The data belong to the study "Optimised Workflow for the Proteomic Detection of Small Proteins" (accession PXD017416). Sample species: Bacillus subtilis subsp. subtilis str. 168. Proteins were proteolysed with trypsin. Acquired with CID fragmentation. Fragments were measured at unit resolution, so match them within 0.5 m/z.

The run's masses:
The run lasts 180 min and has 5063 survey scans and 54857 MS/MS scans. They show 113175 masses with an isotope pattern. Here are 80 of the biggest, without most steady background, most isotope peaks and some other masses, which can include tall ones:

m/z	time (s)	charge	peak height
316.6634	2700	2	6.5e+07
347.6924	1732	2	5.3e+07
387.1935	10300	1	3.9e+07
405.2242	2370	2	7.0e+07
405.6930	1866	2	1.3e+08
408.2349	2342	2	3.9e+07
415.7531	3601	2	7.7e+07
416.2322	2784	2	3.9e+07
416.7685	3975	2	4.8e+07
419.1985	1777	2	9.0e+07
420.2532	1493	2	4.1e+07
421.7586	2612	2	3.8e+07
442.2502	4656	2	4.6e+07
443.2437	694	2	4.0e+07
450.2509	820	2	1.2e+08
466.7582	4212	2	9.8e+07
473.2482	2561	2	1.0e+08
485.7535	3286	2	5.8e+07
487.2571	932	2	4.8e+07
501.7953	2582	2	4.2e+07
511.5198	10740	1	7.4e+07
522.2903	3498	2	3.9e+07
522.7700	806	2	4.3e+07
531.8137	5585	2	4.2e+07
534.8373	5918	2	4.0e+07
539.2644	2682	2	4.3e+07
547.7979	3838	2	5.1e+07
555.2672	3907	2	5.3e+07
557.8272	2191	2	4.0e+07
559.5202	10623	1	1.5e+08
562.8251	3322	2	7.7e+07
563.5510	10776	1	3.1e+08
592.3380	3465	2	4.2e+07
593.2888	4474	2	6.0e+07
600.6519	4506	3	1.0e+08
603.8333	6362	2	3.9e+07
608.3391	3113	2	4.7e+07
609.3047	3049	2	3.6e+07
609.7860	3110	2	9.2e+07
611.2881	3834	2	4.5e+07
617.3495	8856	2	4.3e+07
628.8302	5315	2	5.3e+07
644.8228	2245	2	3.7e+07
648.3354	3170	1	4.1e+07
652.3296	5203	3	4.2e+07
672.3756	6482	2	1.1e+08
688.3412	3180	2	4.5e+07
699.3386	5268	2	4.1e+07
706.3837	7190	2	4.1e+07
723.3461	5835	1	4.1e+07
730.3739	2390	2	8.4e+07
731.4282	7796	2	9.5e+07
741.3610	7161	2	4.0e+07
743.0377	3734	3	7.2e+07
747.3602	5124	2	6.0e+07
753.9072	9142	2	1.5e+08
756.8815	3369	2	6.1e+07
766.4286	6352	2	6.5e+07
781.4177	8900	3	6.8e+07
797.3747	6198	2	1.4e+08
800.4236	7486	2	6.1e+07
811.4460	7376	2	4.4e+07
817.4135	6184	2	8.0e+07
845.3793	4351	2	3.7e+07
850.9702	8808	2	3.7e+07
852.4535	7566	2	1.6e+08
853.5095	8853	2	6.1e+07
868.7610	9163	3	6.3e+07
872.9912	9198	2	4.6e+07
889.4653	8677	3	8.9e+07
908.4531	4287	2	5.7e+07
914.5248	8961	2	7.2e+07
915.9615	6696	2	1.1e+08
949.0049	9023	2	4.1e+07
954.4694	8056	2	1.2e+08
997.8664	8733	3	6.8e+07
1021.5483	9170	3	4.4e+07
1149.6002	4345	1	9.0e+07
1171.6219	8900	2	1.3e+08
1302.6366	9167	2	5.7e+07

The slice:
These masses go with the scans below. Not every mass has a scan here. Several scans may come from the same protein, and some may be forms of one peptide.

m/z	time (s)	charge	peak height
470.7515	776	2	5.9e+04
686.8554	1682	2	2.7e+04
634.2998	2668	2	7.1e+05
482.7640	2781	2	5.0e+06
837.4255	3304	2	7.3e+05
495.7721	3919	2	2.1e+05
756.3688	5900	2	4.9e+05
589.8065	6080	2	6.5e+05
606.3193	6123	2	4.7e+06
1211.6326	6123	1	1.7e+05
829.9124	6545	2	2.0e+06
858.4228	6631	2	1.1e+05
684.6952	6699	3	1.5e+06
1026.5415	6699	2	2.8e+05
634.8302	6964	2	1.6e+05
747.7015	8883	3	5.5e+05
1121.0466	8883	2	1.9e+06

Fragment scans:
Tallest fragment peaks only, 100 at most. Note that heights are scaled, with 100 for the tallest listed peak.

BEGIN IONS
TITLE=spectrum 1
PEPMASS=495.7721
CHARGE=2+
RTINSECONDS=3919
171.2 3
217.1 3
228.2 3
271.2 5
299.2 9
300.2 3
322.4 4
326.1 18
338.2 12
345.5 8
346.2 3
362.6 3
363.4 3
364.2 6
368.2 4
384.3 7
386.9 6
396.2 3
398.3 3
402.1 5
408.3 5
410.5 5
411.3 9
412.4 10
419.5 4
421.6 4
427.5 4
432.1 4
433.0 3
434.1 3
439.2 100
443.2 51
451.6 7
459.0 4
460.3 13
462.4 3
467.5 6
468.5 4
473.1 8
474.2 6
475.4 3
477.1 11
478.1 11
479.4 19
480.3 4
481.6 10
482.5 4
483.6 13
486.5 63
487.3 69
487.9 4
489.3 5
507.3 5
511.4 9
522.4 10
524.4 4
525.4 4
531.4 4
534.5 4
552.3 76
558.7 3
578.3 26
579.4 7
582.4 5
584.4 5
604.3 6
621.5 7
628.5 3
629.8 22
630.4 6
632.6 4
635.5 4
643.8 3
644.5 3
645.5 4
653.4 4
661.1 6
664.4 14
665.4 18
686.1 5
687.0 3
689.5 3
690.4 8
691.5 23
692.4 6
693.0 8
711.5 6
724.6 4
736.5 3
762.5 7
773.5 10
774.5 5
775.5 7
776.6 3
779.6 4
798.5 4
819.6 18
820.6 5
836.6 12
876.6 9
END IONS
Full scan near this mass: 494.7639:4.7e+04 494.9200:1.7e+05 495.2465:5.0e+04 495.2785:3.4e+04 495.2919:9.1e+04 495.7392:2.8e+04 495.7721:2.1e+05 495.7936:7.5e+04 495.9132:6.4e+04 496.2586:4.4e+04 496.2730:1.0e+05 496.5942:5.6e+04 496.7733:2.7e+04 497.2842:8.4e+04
Likeliest peptide: no reliable match

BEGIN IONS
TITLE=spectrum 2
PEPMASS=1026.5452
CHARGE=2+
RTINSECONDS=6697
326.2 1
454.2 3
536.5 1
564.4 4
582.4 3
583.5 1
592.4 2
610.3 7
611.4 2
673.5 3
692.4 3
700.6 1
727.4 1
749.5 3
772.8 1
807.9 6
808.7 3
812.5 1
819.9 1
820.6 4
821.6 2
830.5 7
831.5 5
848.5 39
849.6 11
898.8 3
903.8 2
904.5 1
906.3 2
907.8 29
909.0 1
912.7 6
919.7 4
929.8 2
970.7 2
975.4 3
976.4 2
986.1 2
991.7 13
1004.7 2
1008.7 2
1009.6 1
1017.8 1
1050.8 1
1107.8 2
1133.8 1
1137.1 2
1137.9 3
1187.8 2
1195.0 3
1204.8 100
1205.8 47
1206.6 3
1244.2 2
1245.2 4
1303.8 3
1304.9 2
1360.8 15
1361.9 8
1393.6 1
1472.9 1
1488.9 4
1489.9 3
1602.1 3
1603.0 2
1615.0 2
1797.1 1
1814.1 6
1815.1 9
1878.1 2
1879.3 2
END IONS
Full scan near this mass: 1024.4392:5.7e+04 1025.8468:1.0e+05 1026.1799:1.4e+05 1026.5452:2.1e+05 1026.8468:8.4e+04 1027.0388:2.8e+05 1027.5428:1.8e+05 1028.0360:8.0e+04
Likeliest peptide: THPDLQGVPGMFVNTVALR, probability 90%
From: Surfactin synthase subunit 2 (srfAB, Q04747)
Peak assignments: 564.4 -> b5, 673.5 -> y6, 692.4 -> b6, 749.5 -> b7, 820.6 -> a8, 830.5 -> b8-H2O, 848.5 -> b8, 849.6 -> b8 13C, 907.8 -> y17²⁺, 919.7 -> y8, 1107.8 -> y10, 1187.8 -> y11-NH3, 1204.8 -> y11, 1205.8 -> y11 13C, 1303.8 -> y12, 1304.9 -> y12 13C, 1360.8 -> y13, 1361.9 -> y13 13C, 1488.9 -> y14, 1489.9 -> y14 13C, 1814.1 -> y17

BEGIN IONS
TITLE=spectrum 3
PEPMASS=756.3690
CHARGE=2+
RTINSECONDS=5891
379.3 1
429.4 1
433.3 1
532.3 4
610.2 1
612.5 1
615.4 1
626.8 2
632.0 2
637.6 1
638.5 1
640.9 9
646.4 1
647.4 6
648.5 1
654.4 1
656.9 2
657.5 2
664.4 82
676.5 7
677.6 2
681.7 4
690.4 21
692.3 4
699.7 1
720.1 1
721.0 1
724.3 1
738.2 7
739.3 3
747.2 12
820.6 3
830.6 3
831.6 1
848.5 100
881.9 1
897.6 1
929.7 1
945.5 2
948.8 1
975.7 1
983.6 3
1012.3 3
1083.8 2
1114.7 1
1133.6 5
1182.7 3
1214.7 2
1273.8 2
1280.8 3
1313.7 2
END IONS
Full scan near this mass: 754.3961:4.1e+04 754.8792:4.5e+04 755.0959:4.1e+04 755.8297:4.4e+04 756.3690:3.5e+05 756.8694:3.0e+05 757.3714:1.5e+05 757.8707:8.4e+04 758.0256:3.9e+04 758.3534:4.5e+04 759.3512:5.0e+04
Against scan 2, this peptide measures about 540.35 Da lighter. The peaks in common include that scan's b6 and b8. Shifted by that mass: scan 2's y11 to 664.4 (y6 here).
Likeliest peptide: THPDLQGVPGMFVN, probability 99%
From: Surfactin synthase subunit 2 (srfAB, Q04747)
Peak assignments: 640.9 -> b12²⁺, 647.4 -> y6-NH3, 648.5 -> y6-NH3 13C, 664.4 -> y6, 690.4 -> b13²⁺, 692.3 -> b6, 747.2 -> precursor-H2O²⁺, 830.6 -> b8-H2O, 848.5 -> b8, 1133.6 -> b11, 1280.8 -> b12

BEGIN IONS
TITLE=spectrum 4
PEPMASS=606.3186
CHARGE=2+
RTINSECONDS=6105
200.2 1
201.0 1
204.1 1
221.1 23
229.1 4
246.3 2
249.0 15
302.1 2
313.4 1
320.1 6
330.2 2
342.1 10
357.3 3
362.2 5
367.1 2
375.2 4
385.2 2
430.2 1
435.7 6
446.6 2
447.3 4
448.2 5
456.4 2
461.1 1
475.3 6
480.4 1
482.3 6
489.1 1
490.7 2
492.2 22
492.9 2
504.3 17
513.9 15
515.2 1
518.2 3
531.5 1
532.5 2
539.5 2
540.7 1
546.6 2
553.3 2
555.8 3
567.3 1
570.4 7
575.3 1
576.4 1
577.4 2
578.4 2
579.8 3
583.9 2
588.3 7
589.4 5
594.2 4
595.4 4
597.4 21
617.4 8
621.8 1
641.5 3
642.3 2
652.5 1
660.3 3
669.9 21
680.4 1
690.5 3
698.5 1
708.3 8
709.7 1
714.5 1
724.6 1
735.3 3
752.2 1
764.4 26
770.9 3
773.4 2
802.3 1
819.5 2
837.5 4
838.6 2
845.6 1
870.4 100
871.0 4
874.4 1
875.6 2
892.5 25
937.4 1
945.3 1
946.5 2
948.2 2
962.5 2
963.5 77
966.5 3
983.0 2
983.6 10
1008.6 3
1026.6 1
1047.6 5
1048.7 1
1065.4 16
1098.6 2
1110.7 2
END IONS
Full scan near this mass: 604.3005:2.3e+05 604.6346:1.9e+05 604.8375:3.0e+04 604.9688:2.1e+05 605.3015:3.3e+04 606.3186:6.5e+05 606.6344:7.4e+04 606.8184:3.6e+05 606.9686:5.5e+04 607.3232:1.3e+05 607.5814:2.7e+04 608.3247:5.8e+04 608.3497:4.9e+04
Likeliest peptide: TFAQFLEEVK, probability 99%
From: Surfactin synthase subunit 2 (srfAB, Q04747)
Peak assignments: 221.1 -> a2, 249.0 -> b2, 320.1 -> b3, 357.3 -> y3-H2O, 375.2 -> y3, 448.2 -> b4, 482.3 -> y8²⁺, 504.3 -> y4, 555.8 -> y9²⁺, 577.4 -> b5-H2O, 597.4 -> precursor-H2O²⁺, 617.4 -> y5, 708.3 -> b6, 764.4 -> y6, 837.5 -> b7, 838.6 -> b7 13C, 892.5 -> y7, 946.5 -> y8-NH3, 963.5 -> y8, 966.5 -> b8, 1047.6 -> b9-H2O, 1048.7 -> b9-H2O 13C, 1065.4 -> b9

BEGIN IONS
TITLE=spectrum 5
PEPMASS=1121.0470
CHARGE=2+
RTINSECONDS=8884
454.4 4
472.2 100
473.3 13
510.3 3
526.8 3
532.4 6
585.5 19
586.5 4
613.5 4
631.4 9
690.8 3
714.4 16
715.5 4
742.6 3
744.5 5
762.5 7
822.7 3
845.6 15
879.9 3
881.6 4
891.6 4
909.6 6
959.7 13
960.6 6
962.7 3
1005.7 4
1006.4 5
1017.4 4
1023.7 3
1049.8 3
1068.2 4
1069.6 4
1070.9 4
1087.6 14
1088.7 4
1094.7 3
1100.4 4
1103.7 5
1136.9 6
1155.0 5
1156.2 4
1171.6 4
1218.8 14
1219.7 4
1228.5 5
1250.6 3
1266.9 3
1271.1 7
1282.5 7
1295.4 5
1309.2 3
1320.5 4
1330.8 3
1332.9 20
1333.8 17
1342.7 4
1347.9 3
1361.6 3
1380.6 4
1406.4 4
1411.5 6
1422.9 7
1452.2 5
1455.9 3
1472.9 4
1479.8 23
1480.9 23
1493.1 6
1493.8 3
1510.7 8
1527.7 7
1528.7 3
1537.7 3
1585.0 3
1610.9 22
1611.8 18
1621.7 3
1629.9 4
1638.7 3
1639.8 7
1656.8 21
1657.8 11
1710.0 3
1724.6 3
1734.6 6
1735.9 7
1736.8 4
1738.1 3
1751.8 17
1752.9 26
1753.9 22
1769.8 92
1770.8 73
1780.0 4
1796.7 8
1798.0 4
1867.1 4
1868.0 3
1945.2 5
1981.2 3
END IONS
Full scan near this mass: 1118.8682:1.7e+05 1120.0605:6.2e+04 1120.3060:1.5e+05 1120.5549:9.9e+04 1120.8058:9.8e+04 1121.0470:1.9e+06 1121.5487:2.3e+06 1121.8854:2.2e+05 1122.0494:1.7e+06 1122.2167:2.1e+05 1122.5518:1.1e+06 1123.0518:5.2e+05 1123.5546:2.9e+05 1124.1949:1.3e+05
Likeliest peptide: SPLFSVMFNMQNMEIPSLR, probability 99%
From: Surfactin synthase subunit 2 (srfAB, Q04747)
Peak assignments: 454.4 -> y4-H2O, 472.2 -> y4, 473.3 -> y4 13C, 532.4 -> b5, 585.5 -> y5, 586.5 -> y5 13C, 613.5 -> b6-H2O, 631.4 -> b6, 714.4 -> y6, 715.5 -> y6 13C, 744.5 -> b7-H2O, 762.5 -> b7, 845.6 -> y7, 881.6 -> a8, 891.6 -> b8-H2O, 909.6 -> b8, 959.7 -> y8, 960.6 -> y8 13C, 1005.7 -> b9-H2O, 1023.7 -> b9, 1069.6 -> y9-H2O, 1087.6 -> y9, 1088.7 -> y9 13C, 1218.8 -> y10, 1219.7 -> y10 13C, 1332.9 -> y11, 1333.8 -> y11 13C, 1479.8 -> y12, 1480.9 -> y12 13C, 1510.7 -> b13-NH3, 1527.7 -> b13, 1528.7 -> b13 13C, 1610.9 -> y13, 1611.8 -> y13 13C, 1638.7 -> b14-H2O, 1639.8 -> b14-NH3, 1656.8 -> b14, 1657.8 -> b14 13C, 1710.0 -> y14, 1751.8 -> b15-H2O, 1752.9 -> b15-NH3, 1753.9 -> b15-NH3 13C, 1769.8 -> b15, 1770.8 -> b15 13C, 1796.7 -> y15, 1867.1 -> b16, 1868.0 -> b16 13C

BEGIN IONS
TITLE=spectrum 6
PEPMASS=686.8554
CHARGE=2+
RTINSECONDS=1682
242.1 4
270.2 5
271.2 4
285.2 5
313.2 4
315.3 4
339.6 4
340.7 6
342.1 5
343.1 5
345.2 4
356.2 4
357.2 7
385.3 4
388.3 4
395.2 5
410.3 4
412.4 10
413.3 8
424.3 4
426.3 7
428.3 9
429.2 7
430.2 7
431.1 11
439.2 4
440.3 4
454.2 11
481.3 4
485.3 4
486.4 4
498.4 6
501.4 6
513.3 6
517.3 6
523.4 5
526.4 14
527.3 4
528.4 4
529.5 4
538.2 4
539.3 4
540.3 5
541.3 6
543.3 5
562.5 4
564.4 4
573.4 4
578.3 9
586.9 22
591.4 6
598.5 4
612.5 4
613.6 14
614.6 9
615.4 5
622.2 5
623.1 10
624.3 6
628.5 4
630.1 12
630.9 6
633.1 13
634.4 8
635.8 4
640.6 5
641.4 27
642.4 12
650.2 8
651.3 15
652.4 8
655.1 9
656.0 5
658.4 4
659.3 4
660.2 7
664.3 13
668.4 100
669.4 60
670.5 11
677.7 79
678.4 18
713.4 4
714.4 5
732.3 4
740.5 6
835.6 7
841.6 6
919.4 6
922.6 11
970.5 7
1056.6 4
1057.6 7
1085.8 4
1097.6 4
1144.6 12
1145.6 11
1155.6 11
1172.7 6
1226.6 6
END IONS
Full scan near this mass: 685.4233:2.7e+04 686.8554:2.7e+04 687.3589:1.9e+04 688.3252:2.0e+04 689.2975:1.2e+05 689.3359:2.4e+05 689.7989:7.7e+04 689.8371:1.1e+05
Likeliest peptide: ISSYSMLHHVAK, probability 99%
From: Surfactin synthase subunit 2 (srfAB, Q04747)
Peak assignments: 270.2 -> b3-H2O, 454.2 -> y4, 538.2 -> b5, 573.4 -> y5-H2O, 586.9 -> y10²⁺, 591.4 -> y5, 641.4 -> a6, 651.3 -> b6-H2O, 652.4 -> b6-H2O 13C, 677.7 -> precursor-H2O²⁺, 835.6 -> y7, 919.4 -> b8, 922.6 -> y8, 1056.6 -> b9, 1155.6 -> b10, 1172.7 -> y10, 1226.6 -> b11

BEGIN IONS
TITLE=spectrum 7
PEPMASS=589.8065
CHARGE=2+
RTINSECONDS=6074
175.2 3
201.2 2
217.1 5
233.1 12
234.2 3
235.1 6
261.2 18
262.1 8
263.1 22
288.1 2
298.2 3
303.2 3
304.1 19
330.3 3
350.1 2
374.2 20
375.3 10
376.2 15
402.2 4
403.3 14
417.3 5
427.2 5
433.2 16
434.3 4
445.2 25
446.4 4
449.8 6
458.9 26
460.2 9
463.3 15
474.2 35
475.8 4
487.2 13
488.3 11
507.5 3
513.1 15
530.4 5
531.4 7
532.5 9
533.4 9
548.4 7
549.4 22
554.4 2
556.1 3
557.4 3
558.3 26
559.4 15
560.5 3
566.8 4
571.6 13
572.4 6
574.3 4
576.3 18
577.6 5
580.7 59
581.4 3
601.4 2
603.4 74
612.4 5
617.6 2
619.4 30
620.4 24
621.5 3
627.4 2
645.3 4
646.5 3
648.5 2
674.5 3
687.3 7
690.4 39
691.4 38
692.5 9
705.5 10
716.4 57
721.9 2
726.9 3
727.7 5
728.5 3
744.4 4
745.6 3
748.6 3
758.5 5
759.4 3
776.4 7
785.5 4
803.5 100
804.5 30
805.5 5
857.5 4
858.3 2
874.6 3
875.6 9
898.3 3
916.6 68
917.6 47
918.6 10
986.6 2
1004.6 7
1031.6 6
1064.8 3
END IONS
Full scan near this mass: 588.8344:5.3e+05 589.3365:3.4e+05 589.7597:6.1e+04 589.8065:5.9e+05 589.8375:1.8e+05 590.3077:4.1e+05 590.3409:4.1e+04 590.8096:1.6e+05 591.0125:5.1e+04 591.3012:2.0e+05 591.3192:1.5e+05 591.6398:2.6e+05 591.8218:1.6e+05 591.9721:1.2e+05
Likeliest peptide: FDLSLEAVER, probability 99%
From: Surfactin synthase subunit 2 (srfAB, Q04747)
Peak assignments: 175.2 -> y1, 235.1 -> a2, 263.1 -> b2, 304.1 -> y2, 376.2 -> b3, 403.3 -> y3, 445.2 -> b4-H2O, 446.4 -> b4-H2O 13C, 458.9 -> y8²⁺, 463.3 -> b4, 474.2 -> y4, 558.3 -> b5-H2O, 576.3 -> b5, 580.7 -> precursor-H2O²⁺, 603.4 -> y5, 687.3 -> b6-H2O, 705.5 -> b6, 716.4 -> y6, 776.4 -> b7, 785.5 -> y7-H2O, 803.5 -> y7, 804.5 -> y7 13C, 857.5 -> b8-H2O, 858.3 -> b8-H2O 13C, 875.6 -> b8, 916.6 -> y8, 917.6 -> y8 13C, 986.6 -> b9-H2O, 1004.6 -> b9, 1031.6 -> y9

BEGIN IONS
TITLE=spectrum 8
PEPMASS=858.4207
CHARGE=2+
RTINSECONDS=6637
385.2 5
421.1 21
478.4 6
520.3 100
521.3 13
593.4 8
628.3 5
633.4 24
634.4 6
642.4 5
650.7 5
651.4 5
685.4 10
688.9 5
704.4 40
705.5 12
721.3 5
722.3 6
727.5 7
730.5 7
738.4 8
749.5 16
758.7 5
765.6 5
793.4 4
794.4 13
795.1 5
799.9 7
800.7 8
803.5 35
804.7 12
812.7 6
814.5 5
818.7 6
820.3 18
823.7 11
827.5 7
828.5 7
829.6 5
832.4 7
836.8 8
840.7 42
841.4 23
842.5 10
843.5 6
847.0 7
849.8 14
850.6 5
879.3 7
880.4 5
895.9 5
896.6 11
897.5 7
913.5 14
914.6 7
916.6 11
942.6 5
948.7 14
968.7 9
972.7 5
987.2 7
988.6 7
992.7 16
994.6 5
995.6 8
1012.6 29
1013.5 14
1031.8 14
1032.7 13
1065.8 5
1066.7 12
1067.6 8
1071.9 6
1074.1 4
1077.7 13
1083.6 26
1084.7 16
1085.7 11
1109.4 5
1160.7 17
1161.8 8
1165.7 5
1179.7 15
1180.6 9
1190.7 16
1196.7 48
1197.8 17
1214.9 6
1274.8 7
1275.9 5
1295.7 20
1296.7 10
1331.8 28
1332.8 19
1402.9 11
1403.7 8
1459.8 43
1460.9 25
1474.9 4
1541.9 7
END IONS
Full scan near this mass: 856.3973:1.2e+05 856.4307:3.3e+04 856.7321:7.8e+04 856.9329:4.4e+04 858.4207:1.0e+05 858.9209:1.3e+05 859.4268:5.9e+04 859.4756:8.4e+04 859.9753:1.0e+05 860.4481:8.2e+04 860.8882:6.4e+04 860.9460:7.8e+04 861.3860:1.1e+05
Likeliest peptide: [+57.0215]-AQGAGNEDIVAIVMDR, probability 90%
From: Surfactin synthase subunit 2 (srfAB, Q04747)
Peak assignments: 385.2 -> b4, 520.3 -> y4, 521.3 -> y4 13C, 633.4 -> y5, 634.4 -> y5 13C, 685.4 -> b7, 704.4 -> y6, 705.5 -> y6 13C, 730.5 -> y14²⁺, 803.5 -> y7, 804.7 -> y7 13C, 849.8 -> precursor-H2O²⁺, 896.6 -> b9-NH3, 897.5 -> b9-NH3 13C, 913.5 -> b9, 914.6 -> b9 13C, 916.6 -> y8, 994.6 -> b10-H2O, 995.6 -> b10-NH3, 1012.6 -> b10, 1013.5 -> b10 13C, 1031.8 -> y9, 1083.6 -> b11, 1084.7 -> b11 13C, 1160.7 -> y10, 1161.8 -> y10 13C, 1179.7 -> b12-NH3, 1180.6 -> b12-NH3 13C, 1196.7 -> b12, 1197.8 -> b12 13C, 1274.8 -> y11, 1275.9 -> y11 13C, 1295.7 -> b13, 1296.7 -> b13 13C, 1331.8 -> y12, 1332.8 -> y12 13C, 1402.9 -> y13, 1459.8 -> y14, 1460.9 -> y14 13C, 1541.9 -> b15

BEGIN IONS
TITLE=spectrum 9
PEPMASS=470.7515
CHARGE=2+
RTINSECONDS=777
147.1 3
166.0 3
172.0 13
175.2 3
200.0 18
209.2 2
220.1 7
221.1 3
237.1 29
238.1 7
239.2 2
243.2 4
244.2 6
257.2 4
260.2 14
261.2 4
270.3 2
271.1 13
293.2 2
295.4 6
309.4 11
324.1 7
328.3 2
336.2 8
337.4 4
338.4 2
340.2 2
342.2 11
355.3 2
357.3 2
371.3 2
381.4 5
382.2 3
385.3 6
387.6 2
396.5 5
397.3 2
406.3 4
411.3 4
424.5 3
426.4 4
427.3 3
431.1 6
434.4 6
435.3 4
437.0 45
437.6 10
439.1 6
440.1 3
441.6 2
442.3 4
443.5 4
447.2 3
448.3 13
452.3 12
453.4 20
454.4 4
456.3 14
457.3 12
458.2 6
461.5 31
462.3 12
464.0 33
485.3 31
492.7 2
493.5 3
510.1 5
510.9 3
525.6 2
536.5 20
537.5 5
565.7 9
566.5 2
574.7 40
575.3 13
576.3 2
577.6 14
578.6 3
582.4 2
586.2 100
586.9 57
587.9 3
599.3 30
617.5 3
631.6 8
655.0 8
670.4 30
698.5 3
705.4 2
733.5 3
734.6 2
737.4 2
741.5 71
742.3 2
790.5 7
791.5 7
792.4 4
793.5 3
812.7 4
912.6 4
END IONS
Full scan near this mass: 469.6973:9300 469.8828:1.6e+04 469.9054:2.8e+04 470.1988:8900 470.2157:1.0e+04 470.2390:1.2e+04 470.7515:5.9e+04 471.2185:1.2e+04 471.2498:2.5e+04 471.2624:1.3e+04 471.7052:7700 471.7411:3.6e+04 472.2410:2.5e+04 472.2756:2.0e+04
Likeliest peptide: [+57.0215]-AAAANPNVR, probability 70%; else other, probability 30%
From: Surfactin synthase subunit 2 (srfAB, Q04747), if the peptide is right
Peak assignments: 172.0 -> a2, 175.2 -> y1, 200.0 -> b2, 271.1 -> b3, 342.2 -> b4, 456.3 -> b5, 461.5 -> precursor-H2O²⁺, 485.3 -> y4, 599.3 -> y5, 670.4 -> y6, 741.5 -> y7, 742.3 -> y7 13C

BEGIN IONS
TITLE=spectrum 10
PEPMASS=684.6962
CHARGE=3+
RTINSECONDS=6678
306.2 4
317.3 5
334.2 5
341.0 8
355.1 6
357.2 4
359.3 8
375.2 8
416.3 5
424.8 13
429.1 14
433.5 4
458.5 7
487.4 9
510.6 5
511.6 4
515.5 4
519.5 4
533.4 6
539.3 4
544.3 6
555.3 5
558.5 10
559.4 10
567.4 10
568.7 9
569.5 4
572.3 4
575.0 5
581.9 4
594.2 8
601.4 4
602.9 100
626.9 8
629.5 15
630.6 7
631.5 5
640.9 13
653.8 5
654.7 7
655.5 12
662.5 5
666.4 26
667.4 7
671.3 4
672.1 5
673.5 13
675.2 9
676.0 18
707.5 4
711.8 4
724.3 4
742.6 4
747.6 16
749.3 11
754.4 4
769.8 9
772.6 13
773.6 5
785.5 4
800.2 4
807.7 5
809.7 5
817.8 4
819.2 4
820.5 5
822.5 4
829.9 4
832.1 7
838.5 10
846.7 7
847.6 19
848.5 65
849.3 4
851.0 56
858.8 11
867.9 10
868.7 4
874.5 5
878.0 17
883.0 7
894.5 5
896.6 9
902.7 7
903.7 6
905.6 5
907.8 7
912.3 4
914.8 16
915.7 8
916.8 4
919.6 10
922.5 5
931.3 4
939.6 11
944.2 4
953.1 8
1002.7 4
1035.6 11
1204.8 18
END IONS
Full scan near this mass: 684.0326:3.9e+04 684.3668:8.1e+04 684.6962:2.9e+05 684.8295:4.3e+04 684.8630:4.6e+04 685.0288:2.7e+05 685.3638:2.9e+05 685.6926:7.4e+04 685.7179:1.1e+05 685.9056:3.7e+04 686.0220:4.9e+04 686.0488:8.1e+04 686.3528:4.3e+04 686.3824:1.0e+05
Same neutral mass as scan 2, in a different charge state and at about the same time. Shared peaks include that scan's b7, b8, y6, y8 and y11.
Likeliest peptide: THPDLQGVPGMFVNTVALR, probability 99%
From: Surfactin synthase subunit 2 (srfAB, Q04747)
Peak assignments: 359.3 -> y3, 424.8 -> b8²⁺, 458.5 -> y4, 558.5 -> b11-H2O²⁺, 559.4 -> y5, 567.4 -> b11²⁺, 602.9 -> y11²⁺, 640.9 -> b12²⁺, 655.5 -> y6-H2O, 673.5 -> y6, 747.6 -> b14²⁺, 749.3 -> b7, 772.6 -> y7, 773.6 -> y7 13C, 838.5 -> b16-H2O²⁺, 847.6 -> b16²⁺, 848.5 -> b8, 883.0 -> b17²⁺, 919.6 -> y8, 939.6 -> b18²⁺, 1002.7 -> b10, 1204.8 -> y11

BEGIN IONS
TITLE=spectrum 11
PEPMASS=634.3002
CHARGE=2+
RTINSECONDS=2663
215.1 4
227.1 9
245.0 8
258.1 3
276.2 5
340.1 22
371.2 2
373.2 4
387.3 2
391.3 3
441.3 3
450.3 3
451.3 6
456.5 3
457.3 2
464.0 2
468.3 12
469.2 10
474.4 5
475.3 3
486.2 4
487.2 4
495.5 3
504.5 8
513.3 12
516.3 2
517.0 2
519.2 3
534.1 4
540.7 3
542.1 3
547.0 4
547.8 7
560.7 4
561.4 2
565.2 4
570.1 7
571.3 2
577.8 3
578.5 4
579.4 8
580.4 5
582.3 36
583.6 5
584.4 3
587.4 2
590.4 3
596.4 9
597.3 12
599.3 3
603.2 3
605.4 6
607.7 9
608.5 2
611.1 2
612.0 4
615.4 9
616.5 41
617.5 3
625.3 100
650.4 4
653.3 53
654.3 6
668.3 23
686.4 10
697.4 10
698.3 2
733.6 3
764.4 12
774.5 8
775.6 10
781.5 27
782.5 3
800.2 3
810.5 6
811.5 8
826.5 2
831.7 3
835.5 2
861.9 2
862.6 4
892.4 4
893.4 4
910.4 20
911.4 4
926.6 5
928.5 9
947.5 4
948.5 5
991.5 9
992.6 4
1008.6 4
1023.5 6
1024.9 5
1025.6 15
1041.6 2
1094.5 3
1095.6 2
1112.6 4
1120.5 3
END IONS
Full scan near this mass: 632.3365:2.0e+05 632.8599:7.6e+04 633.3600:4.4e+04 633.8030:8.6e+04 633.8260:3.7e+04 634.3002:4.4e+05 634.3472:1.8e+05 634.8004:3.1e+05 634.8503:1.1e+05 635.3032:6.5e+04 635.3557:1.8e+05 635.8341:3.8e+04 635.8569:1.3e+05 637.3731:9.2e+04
Likeliest peptide: ELDEQANQLAH, probability 99%
From: Surfactin synthase subunit 2 (srfAB, Q04747)
Peak assignments: 215.1 -> a2, 227.1 -> y2, 340.1 -> b3-H2O or y3, 450.3 -> y4-H2O, 451.3 -> y4-NH3, 468.3 -> y4, 513.3 -> y9²⁺, 582.3 -> y5, 597.3 -> b5-H2O, 625.3 -> precursor-H2O²⁺, 653.3 -> y6, 654.3 -> y6 13C, 668.3 -> b6-H2O, 686.4 -> b6, 764.4 -> y7-NH3, 781.5 -> y7, 782.5 -> y7 13C, 893.4 -> y8-NH3, 910.4 -> y8, 928.5 -> b8, 1023.5 -> b9-H2O, 1025.6 -> y9, 1041.6 -> b9, 1094.5 -> b10-H2O, 1095.6 -> b10-H2O 13C, 1112.6 -> b10

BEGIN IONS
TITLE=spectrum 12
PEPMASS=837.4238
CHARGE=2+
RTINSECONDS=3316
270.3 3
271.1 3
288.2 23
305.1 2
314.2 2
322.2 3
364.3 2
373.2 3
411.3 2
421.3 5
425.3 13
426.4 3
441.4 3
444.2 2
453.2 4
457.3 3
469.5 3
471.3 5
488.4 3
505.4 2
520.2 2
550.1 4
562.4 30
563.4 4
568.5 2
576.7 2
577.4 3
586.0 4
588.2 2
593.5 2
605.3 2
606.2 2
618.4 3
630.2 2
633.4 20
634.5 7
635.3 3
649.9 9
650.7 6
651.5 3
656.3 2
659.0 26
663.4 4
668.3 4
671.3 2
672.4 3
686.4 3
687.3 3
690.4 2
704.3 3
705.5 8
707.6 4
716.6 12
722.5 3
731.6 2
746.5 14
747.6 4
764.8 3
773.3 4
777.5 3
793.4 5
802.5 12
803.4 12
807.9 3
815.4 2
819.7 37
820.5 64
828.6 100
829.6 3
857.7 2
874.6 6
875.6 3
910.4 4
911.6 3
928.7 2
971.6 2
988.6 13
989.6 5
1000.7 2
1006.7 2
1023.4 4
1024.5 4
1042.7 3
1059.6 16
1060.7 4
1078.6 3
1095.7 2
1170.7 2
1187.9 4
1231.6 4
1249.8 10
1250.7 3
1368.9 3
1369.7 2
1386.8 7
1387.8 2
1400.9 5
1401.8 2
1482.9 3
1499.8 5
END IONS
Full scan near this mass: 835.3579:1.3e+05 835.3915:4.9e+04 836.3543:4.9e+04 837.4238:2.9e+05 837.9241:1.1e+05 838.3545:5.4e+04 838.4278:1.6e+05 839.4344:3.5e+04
Compared with scan 11, the neutral mass is about 406.25 Da heavier. Shared peaks include scan 11's b6. Moved by the same mass, divided by the ion's charge: that scan's y2 to 633.4 (y5 here), y4 to 874.6 (y7 here), y5 to 988.6 (y8 here), y6 to 1059.6 (y9 here), y9²⁺ to 716.6 (y12²⁺ here).
Likeliest peptide: ELDEQANQLAHHLR, probability 99%
From: Surfactin synthase subunit 2 (srfAB, Q04747)
Peak assignments: 270.3 -> y2-H2O, 288.2 -> y2, 425.3 -> y3, 426.4 -> y3 13C, 562.4 -> y4, 563.4 -> y4 13C, 633.4 -> y5, 634.5 -> y5 13C, 649.9 -> y11-H2O²⁺, 659.0 -> y11²⁺, 668.3 -> b6-H2O, 686.4 -> b6, 716.6 -> y12²⁺, 746.5 -> y6, 747.6 -> y6 13C, 828.6 -> precursor-H2O²⁺, 874.6 -> y7, 875.6 -> y7 13C, 910.4 -> b8-H2O, 971.6 -> y8-NH3, 988.6 -> y8, 989.6 -> y8 13C, 1042.7 -> y9-NH3, 1059.6 -> y9, 1060.7 -> y9 13C, 1170.7 -> y10-NH3, 1231.6 -> b11-H2O, 1249.8 -> b11, 1250.7 -> b11 13C, 1386.8 -> b12, 1387.8 -> b12 13C, 1482.9 -> b13-NH3, 1499.8 -> b13

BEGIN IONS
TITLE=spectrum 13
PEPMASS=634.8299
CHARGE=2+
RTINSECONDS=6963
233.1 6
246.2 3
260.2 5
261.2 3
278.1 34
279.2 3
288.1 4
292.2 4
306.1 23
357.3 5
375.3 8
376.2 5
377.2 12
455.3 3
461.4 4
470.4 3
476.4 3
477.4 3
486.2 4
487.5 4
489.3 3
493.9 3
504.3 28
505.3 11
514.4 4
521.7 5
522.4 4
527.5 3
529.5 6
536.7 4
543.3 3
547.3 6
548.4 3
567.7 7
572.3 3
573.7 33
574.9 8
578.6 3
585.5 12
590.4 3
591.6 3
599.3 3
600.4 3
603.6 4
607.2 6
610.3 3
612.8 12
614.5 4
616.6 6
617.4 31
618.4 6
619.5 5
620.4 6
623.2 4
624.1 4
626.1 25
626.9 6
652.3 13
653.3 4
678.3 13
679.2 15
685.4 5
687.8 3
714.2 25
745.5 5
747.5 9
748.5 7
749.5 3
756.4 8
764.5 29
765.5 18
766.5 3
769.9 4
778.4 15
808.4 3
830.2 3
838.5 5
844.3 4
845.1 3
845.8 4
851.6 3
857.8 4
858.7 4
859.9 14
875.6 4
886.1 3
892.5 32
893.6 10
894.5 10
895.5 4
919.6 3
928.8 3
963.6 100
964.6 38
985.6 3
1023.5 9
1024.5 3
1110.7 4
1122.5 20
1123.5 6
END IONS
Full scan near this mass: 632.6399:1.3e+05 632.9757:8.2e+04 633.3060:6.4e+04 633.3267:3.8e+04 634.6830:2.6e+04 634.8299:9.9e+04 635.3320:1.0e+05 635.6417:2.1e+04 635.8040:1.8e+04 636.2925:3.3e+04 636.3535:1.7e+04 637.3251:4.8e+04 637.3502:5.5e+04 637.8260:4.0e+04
Relative to scan 4, the neutral mass is about 57.02 Da heavier. Recurring here: that scan's y3, y4, y5, y6, y7 and y8. Moved by the same mass: scan 4's b2 to 306.1, b3 to 377.2, b4 to 505.3, b7 to 894.5, b8 to 1023.5.
Likeliest peptide: [+57.0215]-TFAQFLEEVK, probability 90%
From: Surfactin synthase subunit 2 (srfAB, Q04747)
Peak assignments: 246.2 -> y2, 278.1 -> a2, 288.1 -> b2-H2O, 306.1 -> b2, 357.3 -> y3-H2O, 375.3 -> y3, 377.2 -> b3, 504.3 -> y4, 505.3 -> b4, 600.4 -> y5-NH3, 617.4 -> y5, 618.4 -> y5 13C, 626.1 -> precursor-H2O²⁺, 652.3 -> b5, 653.3 -> b5 13C, 747.5 -> y6-NH3 or b6-H2O, 764.5 -> y6, 892.5 -> y7, 893.6 -> y7 13C, 894.5 -> b7, 895.5 -> b7 13C, 963.6 -> y8, 964.6 -> y8 13C, 1023.5 -> b8, 1024.5 -> b8 13C, 1110.7 -> y9, 1122.5 -> b9, 1123.5 -> b9 13C

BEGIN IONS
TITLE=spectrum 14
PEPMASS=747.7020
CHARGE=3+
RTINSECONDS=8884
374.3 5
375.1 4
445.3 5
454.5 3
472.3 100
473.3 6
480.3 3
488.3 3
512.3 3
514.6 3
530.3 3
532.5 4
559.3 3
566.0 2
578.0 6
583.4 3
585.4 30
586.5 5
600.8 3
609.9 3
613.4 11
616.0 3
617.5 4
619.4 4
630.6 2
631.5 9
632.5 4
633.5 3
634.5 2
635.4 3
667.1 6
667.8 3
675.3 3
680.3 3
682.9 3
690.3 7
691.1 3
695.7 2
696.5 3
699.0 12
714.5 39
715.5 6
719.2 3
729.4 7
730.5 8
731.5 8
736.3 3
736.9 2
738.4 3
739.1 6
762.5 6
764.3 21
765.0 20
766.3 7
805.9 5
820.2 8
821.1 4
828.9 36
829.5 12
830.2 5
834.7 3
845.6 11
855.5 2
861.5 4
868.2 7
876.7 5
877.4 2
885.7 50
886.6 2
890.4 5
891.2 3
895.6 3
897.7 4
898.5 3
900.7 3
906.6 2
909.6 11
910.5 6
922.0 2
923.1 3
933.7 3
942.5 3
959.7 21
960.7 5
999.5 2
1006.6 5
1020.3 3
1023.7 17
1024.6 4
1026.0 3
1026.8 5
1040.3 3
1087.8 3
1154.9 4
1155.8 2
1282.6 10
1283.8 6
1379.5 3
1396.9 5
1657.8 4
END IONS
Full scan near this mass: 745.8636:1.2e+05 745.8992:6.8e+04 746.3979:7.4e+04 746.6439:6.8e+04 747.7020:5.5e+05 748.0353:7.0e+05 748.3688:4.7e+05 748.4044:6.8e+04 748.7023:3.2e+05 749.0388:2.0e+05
The same neutral mass as scan 5, at another charge and at about the same time. Recurring here: scan 5's b8, b9, y4, y5, y6, y7, y8 and y9.
Likeliest peptide: SPLFSVMFNMQNMEIPSLR, probability 99%
From: Surfactin synthase subunit 2 (srfAB, Q04747)
Peak assignments: 445.3 -> b4, 472.3 -> y4, 473.3 -> y4 13C, 532.5 -> b5, 585.4 -> y5, 586.5 -> y5 13C, 609.9 -> y10²⁺, 613.4 -> b6-H2O, 631.5 -> b6, 632.5 -> b6 13C, 667.1 -> y11²⁺, 696.5 -> y6-H2O, 699.0 -> b12²⁺, 714.5 -> y6, 715.5 -> y6 13C, 762.5 -> b7, 764.3 -> b13²⁺, 820.2 -> b14-H2O²⁺, 828.9 -> b14²⁺, 845.6 -> y7, 855.5 -> y14²⁺, 885.7 -> b15²⁺, 909.6 -> b8, 910.5 -> b8 13C, 959.7 -> y8, 960.7 -> y8 13C, 1023.7 -> b9, 1024.6 -> b9 13C, 1087.8 -> y9, 1282.6 -> b11, 1283.8 -> b11 13C, 1396.9 -> b12

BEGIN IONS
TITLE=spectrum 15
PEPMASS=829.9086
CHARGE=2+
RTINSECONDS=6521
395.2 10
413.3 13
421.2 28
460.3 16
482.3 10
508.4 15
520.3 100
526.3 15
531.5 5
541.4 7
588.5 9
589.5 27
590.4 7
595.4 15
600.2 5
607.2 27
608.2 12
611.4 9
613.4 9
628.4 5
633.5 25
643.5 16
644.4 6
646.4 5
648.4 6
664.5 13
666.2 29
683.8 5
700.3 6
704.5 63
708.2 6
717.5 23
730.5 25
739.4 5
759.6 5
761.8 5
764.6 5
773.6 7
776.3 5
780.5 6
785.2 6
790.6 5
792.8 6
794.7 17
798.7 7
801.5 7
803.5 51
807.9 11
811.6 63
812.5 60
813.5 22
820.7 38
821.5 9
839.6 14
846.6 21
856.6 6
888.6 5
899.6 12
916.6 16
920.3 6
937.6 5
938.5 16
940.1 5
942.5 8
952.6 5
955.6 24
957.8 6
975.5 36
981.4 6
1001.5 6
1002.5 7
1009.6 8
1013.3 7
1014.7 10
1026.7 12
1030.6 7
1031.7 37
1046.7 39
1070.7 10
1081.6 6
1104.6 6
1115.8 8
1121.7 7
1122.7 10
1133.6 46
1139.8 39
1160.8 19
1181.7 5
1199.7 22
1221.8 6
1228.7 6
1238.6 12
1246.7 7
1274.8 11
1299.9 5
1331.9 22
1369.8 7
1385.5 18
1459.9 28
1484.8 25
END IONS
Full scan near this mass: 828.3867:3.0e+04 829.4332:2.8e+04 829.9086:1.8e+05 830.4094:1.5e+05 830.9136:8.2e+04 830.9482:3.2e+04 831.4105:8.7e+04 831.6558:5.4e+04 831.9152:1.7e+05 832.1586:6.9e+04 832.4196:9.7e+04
Relative to scan 8, the neutral mass is about 57.02 Da lighter. The peaks in common include that scan's y7, y8, y9, y10, y11, y12, y14 and y14²⁺. Moved by the same mass: scan 8's b7 to 628.4, b9 to 856.6, b10 to 955.6, b11 to 1026.7, b12 to 1139.8.
Likeliest peptide: AQGAGNEDIVAIVMDR, probability 99%
From: Surfactin synthase subunit 2 (srfAB, Q04747)
Peak assignments: 421.2 -> y3, 482.3 -> b6-NH3, 520.3 -> y4, 611.4 -> b7-NH3, 628.4 -> b7, 633.5 -> y5, 704.5 -> y6, 730.5 -> y14²⁺, 794.7 -> y15²⁺, 803.5 -> y7, 820.7 -> precursor-H2O²⁺, 856.6 -> b9, 899.6 -> y8-NH3, 916.6 -> y8, 937.6 -> b10-H2O, 938.5 -> b10-NH3, 955.6 -> b10, 1009.6 -> b11-NH3, 1014.7 -> y9-NH3, 1026.7 -> b11, 1031.7 -> y9, 1121.7 -> b12-H2O, 1122.7 -> b12-NH3, 1139.8 -> b12, 1160.8 -> y10, 1238.6 -> b13, 1274.8 -> y11, 1331.9 -> y12, 1369.8 -> b14, 1459.9 -> y14, 1484.8 -> b15

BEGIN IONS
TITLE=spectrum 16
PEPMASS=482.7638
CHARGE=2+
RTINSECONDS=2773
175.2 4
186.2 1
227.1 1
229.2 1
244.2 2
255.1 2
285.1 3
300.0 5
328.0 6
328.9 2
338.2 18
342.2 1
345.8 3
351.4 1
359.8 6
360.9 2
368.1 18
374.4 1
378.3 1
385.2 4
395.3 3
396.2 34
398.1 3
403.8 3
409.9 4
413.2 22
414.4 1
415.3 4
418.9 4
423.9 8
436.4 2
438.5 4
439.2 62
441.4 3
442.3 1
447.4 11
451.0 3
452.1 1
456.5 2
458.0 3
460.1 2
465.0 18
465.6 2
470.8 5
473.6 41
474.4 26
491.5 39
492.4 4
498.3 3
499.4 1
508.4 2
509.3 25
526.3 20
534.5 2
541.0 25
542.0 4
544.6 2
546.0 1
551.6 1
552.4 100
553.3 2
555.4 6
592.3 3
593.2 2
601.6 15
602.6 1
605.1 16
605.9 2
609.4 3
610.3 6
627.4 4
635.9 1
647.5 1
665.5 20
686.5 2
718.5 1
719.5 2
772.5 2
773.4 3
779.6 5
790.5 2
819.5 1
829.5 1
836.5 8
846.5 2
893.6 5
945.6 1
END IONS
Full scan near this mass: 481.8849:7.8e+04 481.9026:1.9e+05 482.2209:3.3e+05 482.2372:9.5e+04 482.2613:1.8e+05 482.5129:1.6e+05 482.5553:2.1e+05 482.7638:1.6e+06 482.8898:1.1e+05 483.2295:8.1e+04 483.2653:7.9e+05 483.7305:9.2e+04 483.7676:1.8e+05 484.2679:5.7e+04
Likeliest peptide: AGGNLLTYR, probability 99%
From: Surfactin synthase subunit 2 (srfAB, Q04747)
Peak assignments: 175.2 -> y1, 300.0 -> b4, 338.2 -> y2, 385.2 -> a5, 395.3 -> b5-H2O, 396.2 -> b5-NH3, 413.2 -> b5, 414.4 -> b5 13C, 418.9 -> y7²⁺, 439.2 -> y3, 447.4 -> y8²⁺, 473.6 -> precursor-H2O²⁺, 498.3 -> a6, 509.3 -> b6-NH3, 526.3 -> b6, 552.4 -> y4, 553.3 -> y4 13C, 609.4 -> b7-H2O, 610.3 -> b7-NH3, 627.4 -> b7, 665.5 -> y5, 773.4 -> b8-NH3, 779.6 -> y6, 790.5 -> b8, 836.5 -> y7

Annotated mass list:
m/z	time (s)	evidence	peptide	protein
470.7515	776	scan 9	[+57.0215]-AAAANPNVR (uncertain)	srfAB, if the peptide is right
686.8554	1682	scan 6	ISSYSMLHHVAK	srfAB
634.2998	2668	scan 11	ELDEQANQLAH	srfAB
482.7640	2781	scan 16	AGGNLLTYR	srfAB
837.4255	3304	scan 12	ELDEQANQLAHHLR	srfAB
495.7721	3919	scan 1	unknown	-
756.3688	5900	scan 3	THPDLQGVPGMFVN	srfAB
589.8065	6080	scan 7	FDLSLEAVER	srfAB
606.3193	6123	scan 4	TFAQFLEEVK	srfAB
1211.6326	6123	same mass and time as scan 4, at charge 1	TFAQFLEEVK	srfAB
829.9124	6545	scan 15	AQGAGNEDIVAIVMDR	srfAB
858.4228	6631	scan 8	[+57.0215]-AQGAGNEDIVAIVMDR	srfAB
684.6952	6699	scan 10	THPDLQGVPGMFVNTVALR	srfAB
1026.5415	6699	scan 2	THPDLQGVPGMFVNTVALR	srfAB
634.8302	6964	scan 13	[+57.0215]-TFAQFLEEVK	srfAB
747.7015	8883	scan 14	SPLFSVMFNMQNMEIPSLR	srfAB
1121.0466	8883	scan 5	SPLFSVMFNMQNMEIPSLR	srfAB

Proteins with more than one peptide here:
- Scans 2, 3, 4, 5, 6, 7, 8, 10, 11, 12, 13, 14, 15 and 16: 10 peptides of Surfactin synthase subunit 2 (srfAB, Q04747). These scans cover residues 1318-1336, 1344-1353, 1383-1401, 1407-1428 and 1517-1555 of its 3583 residues. Scan 9 may belong here too.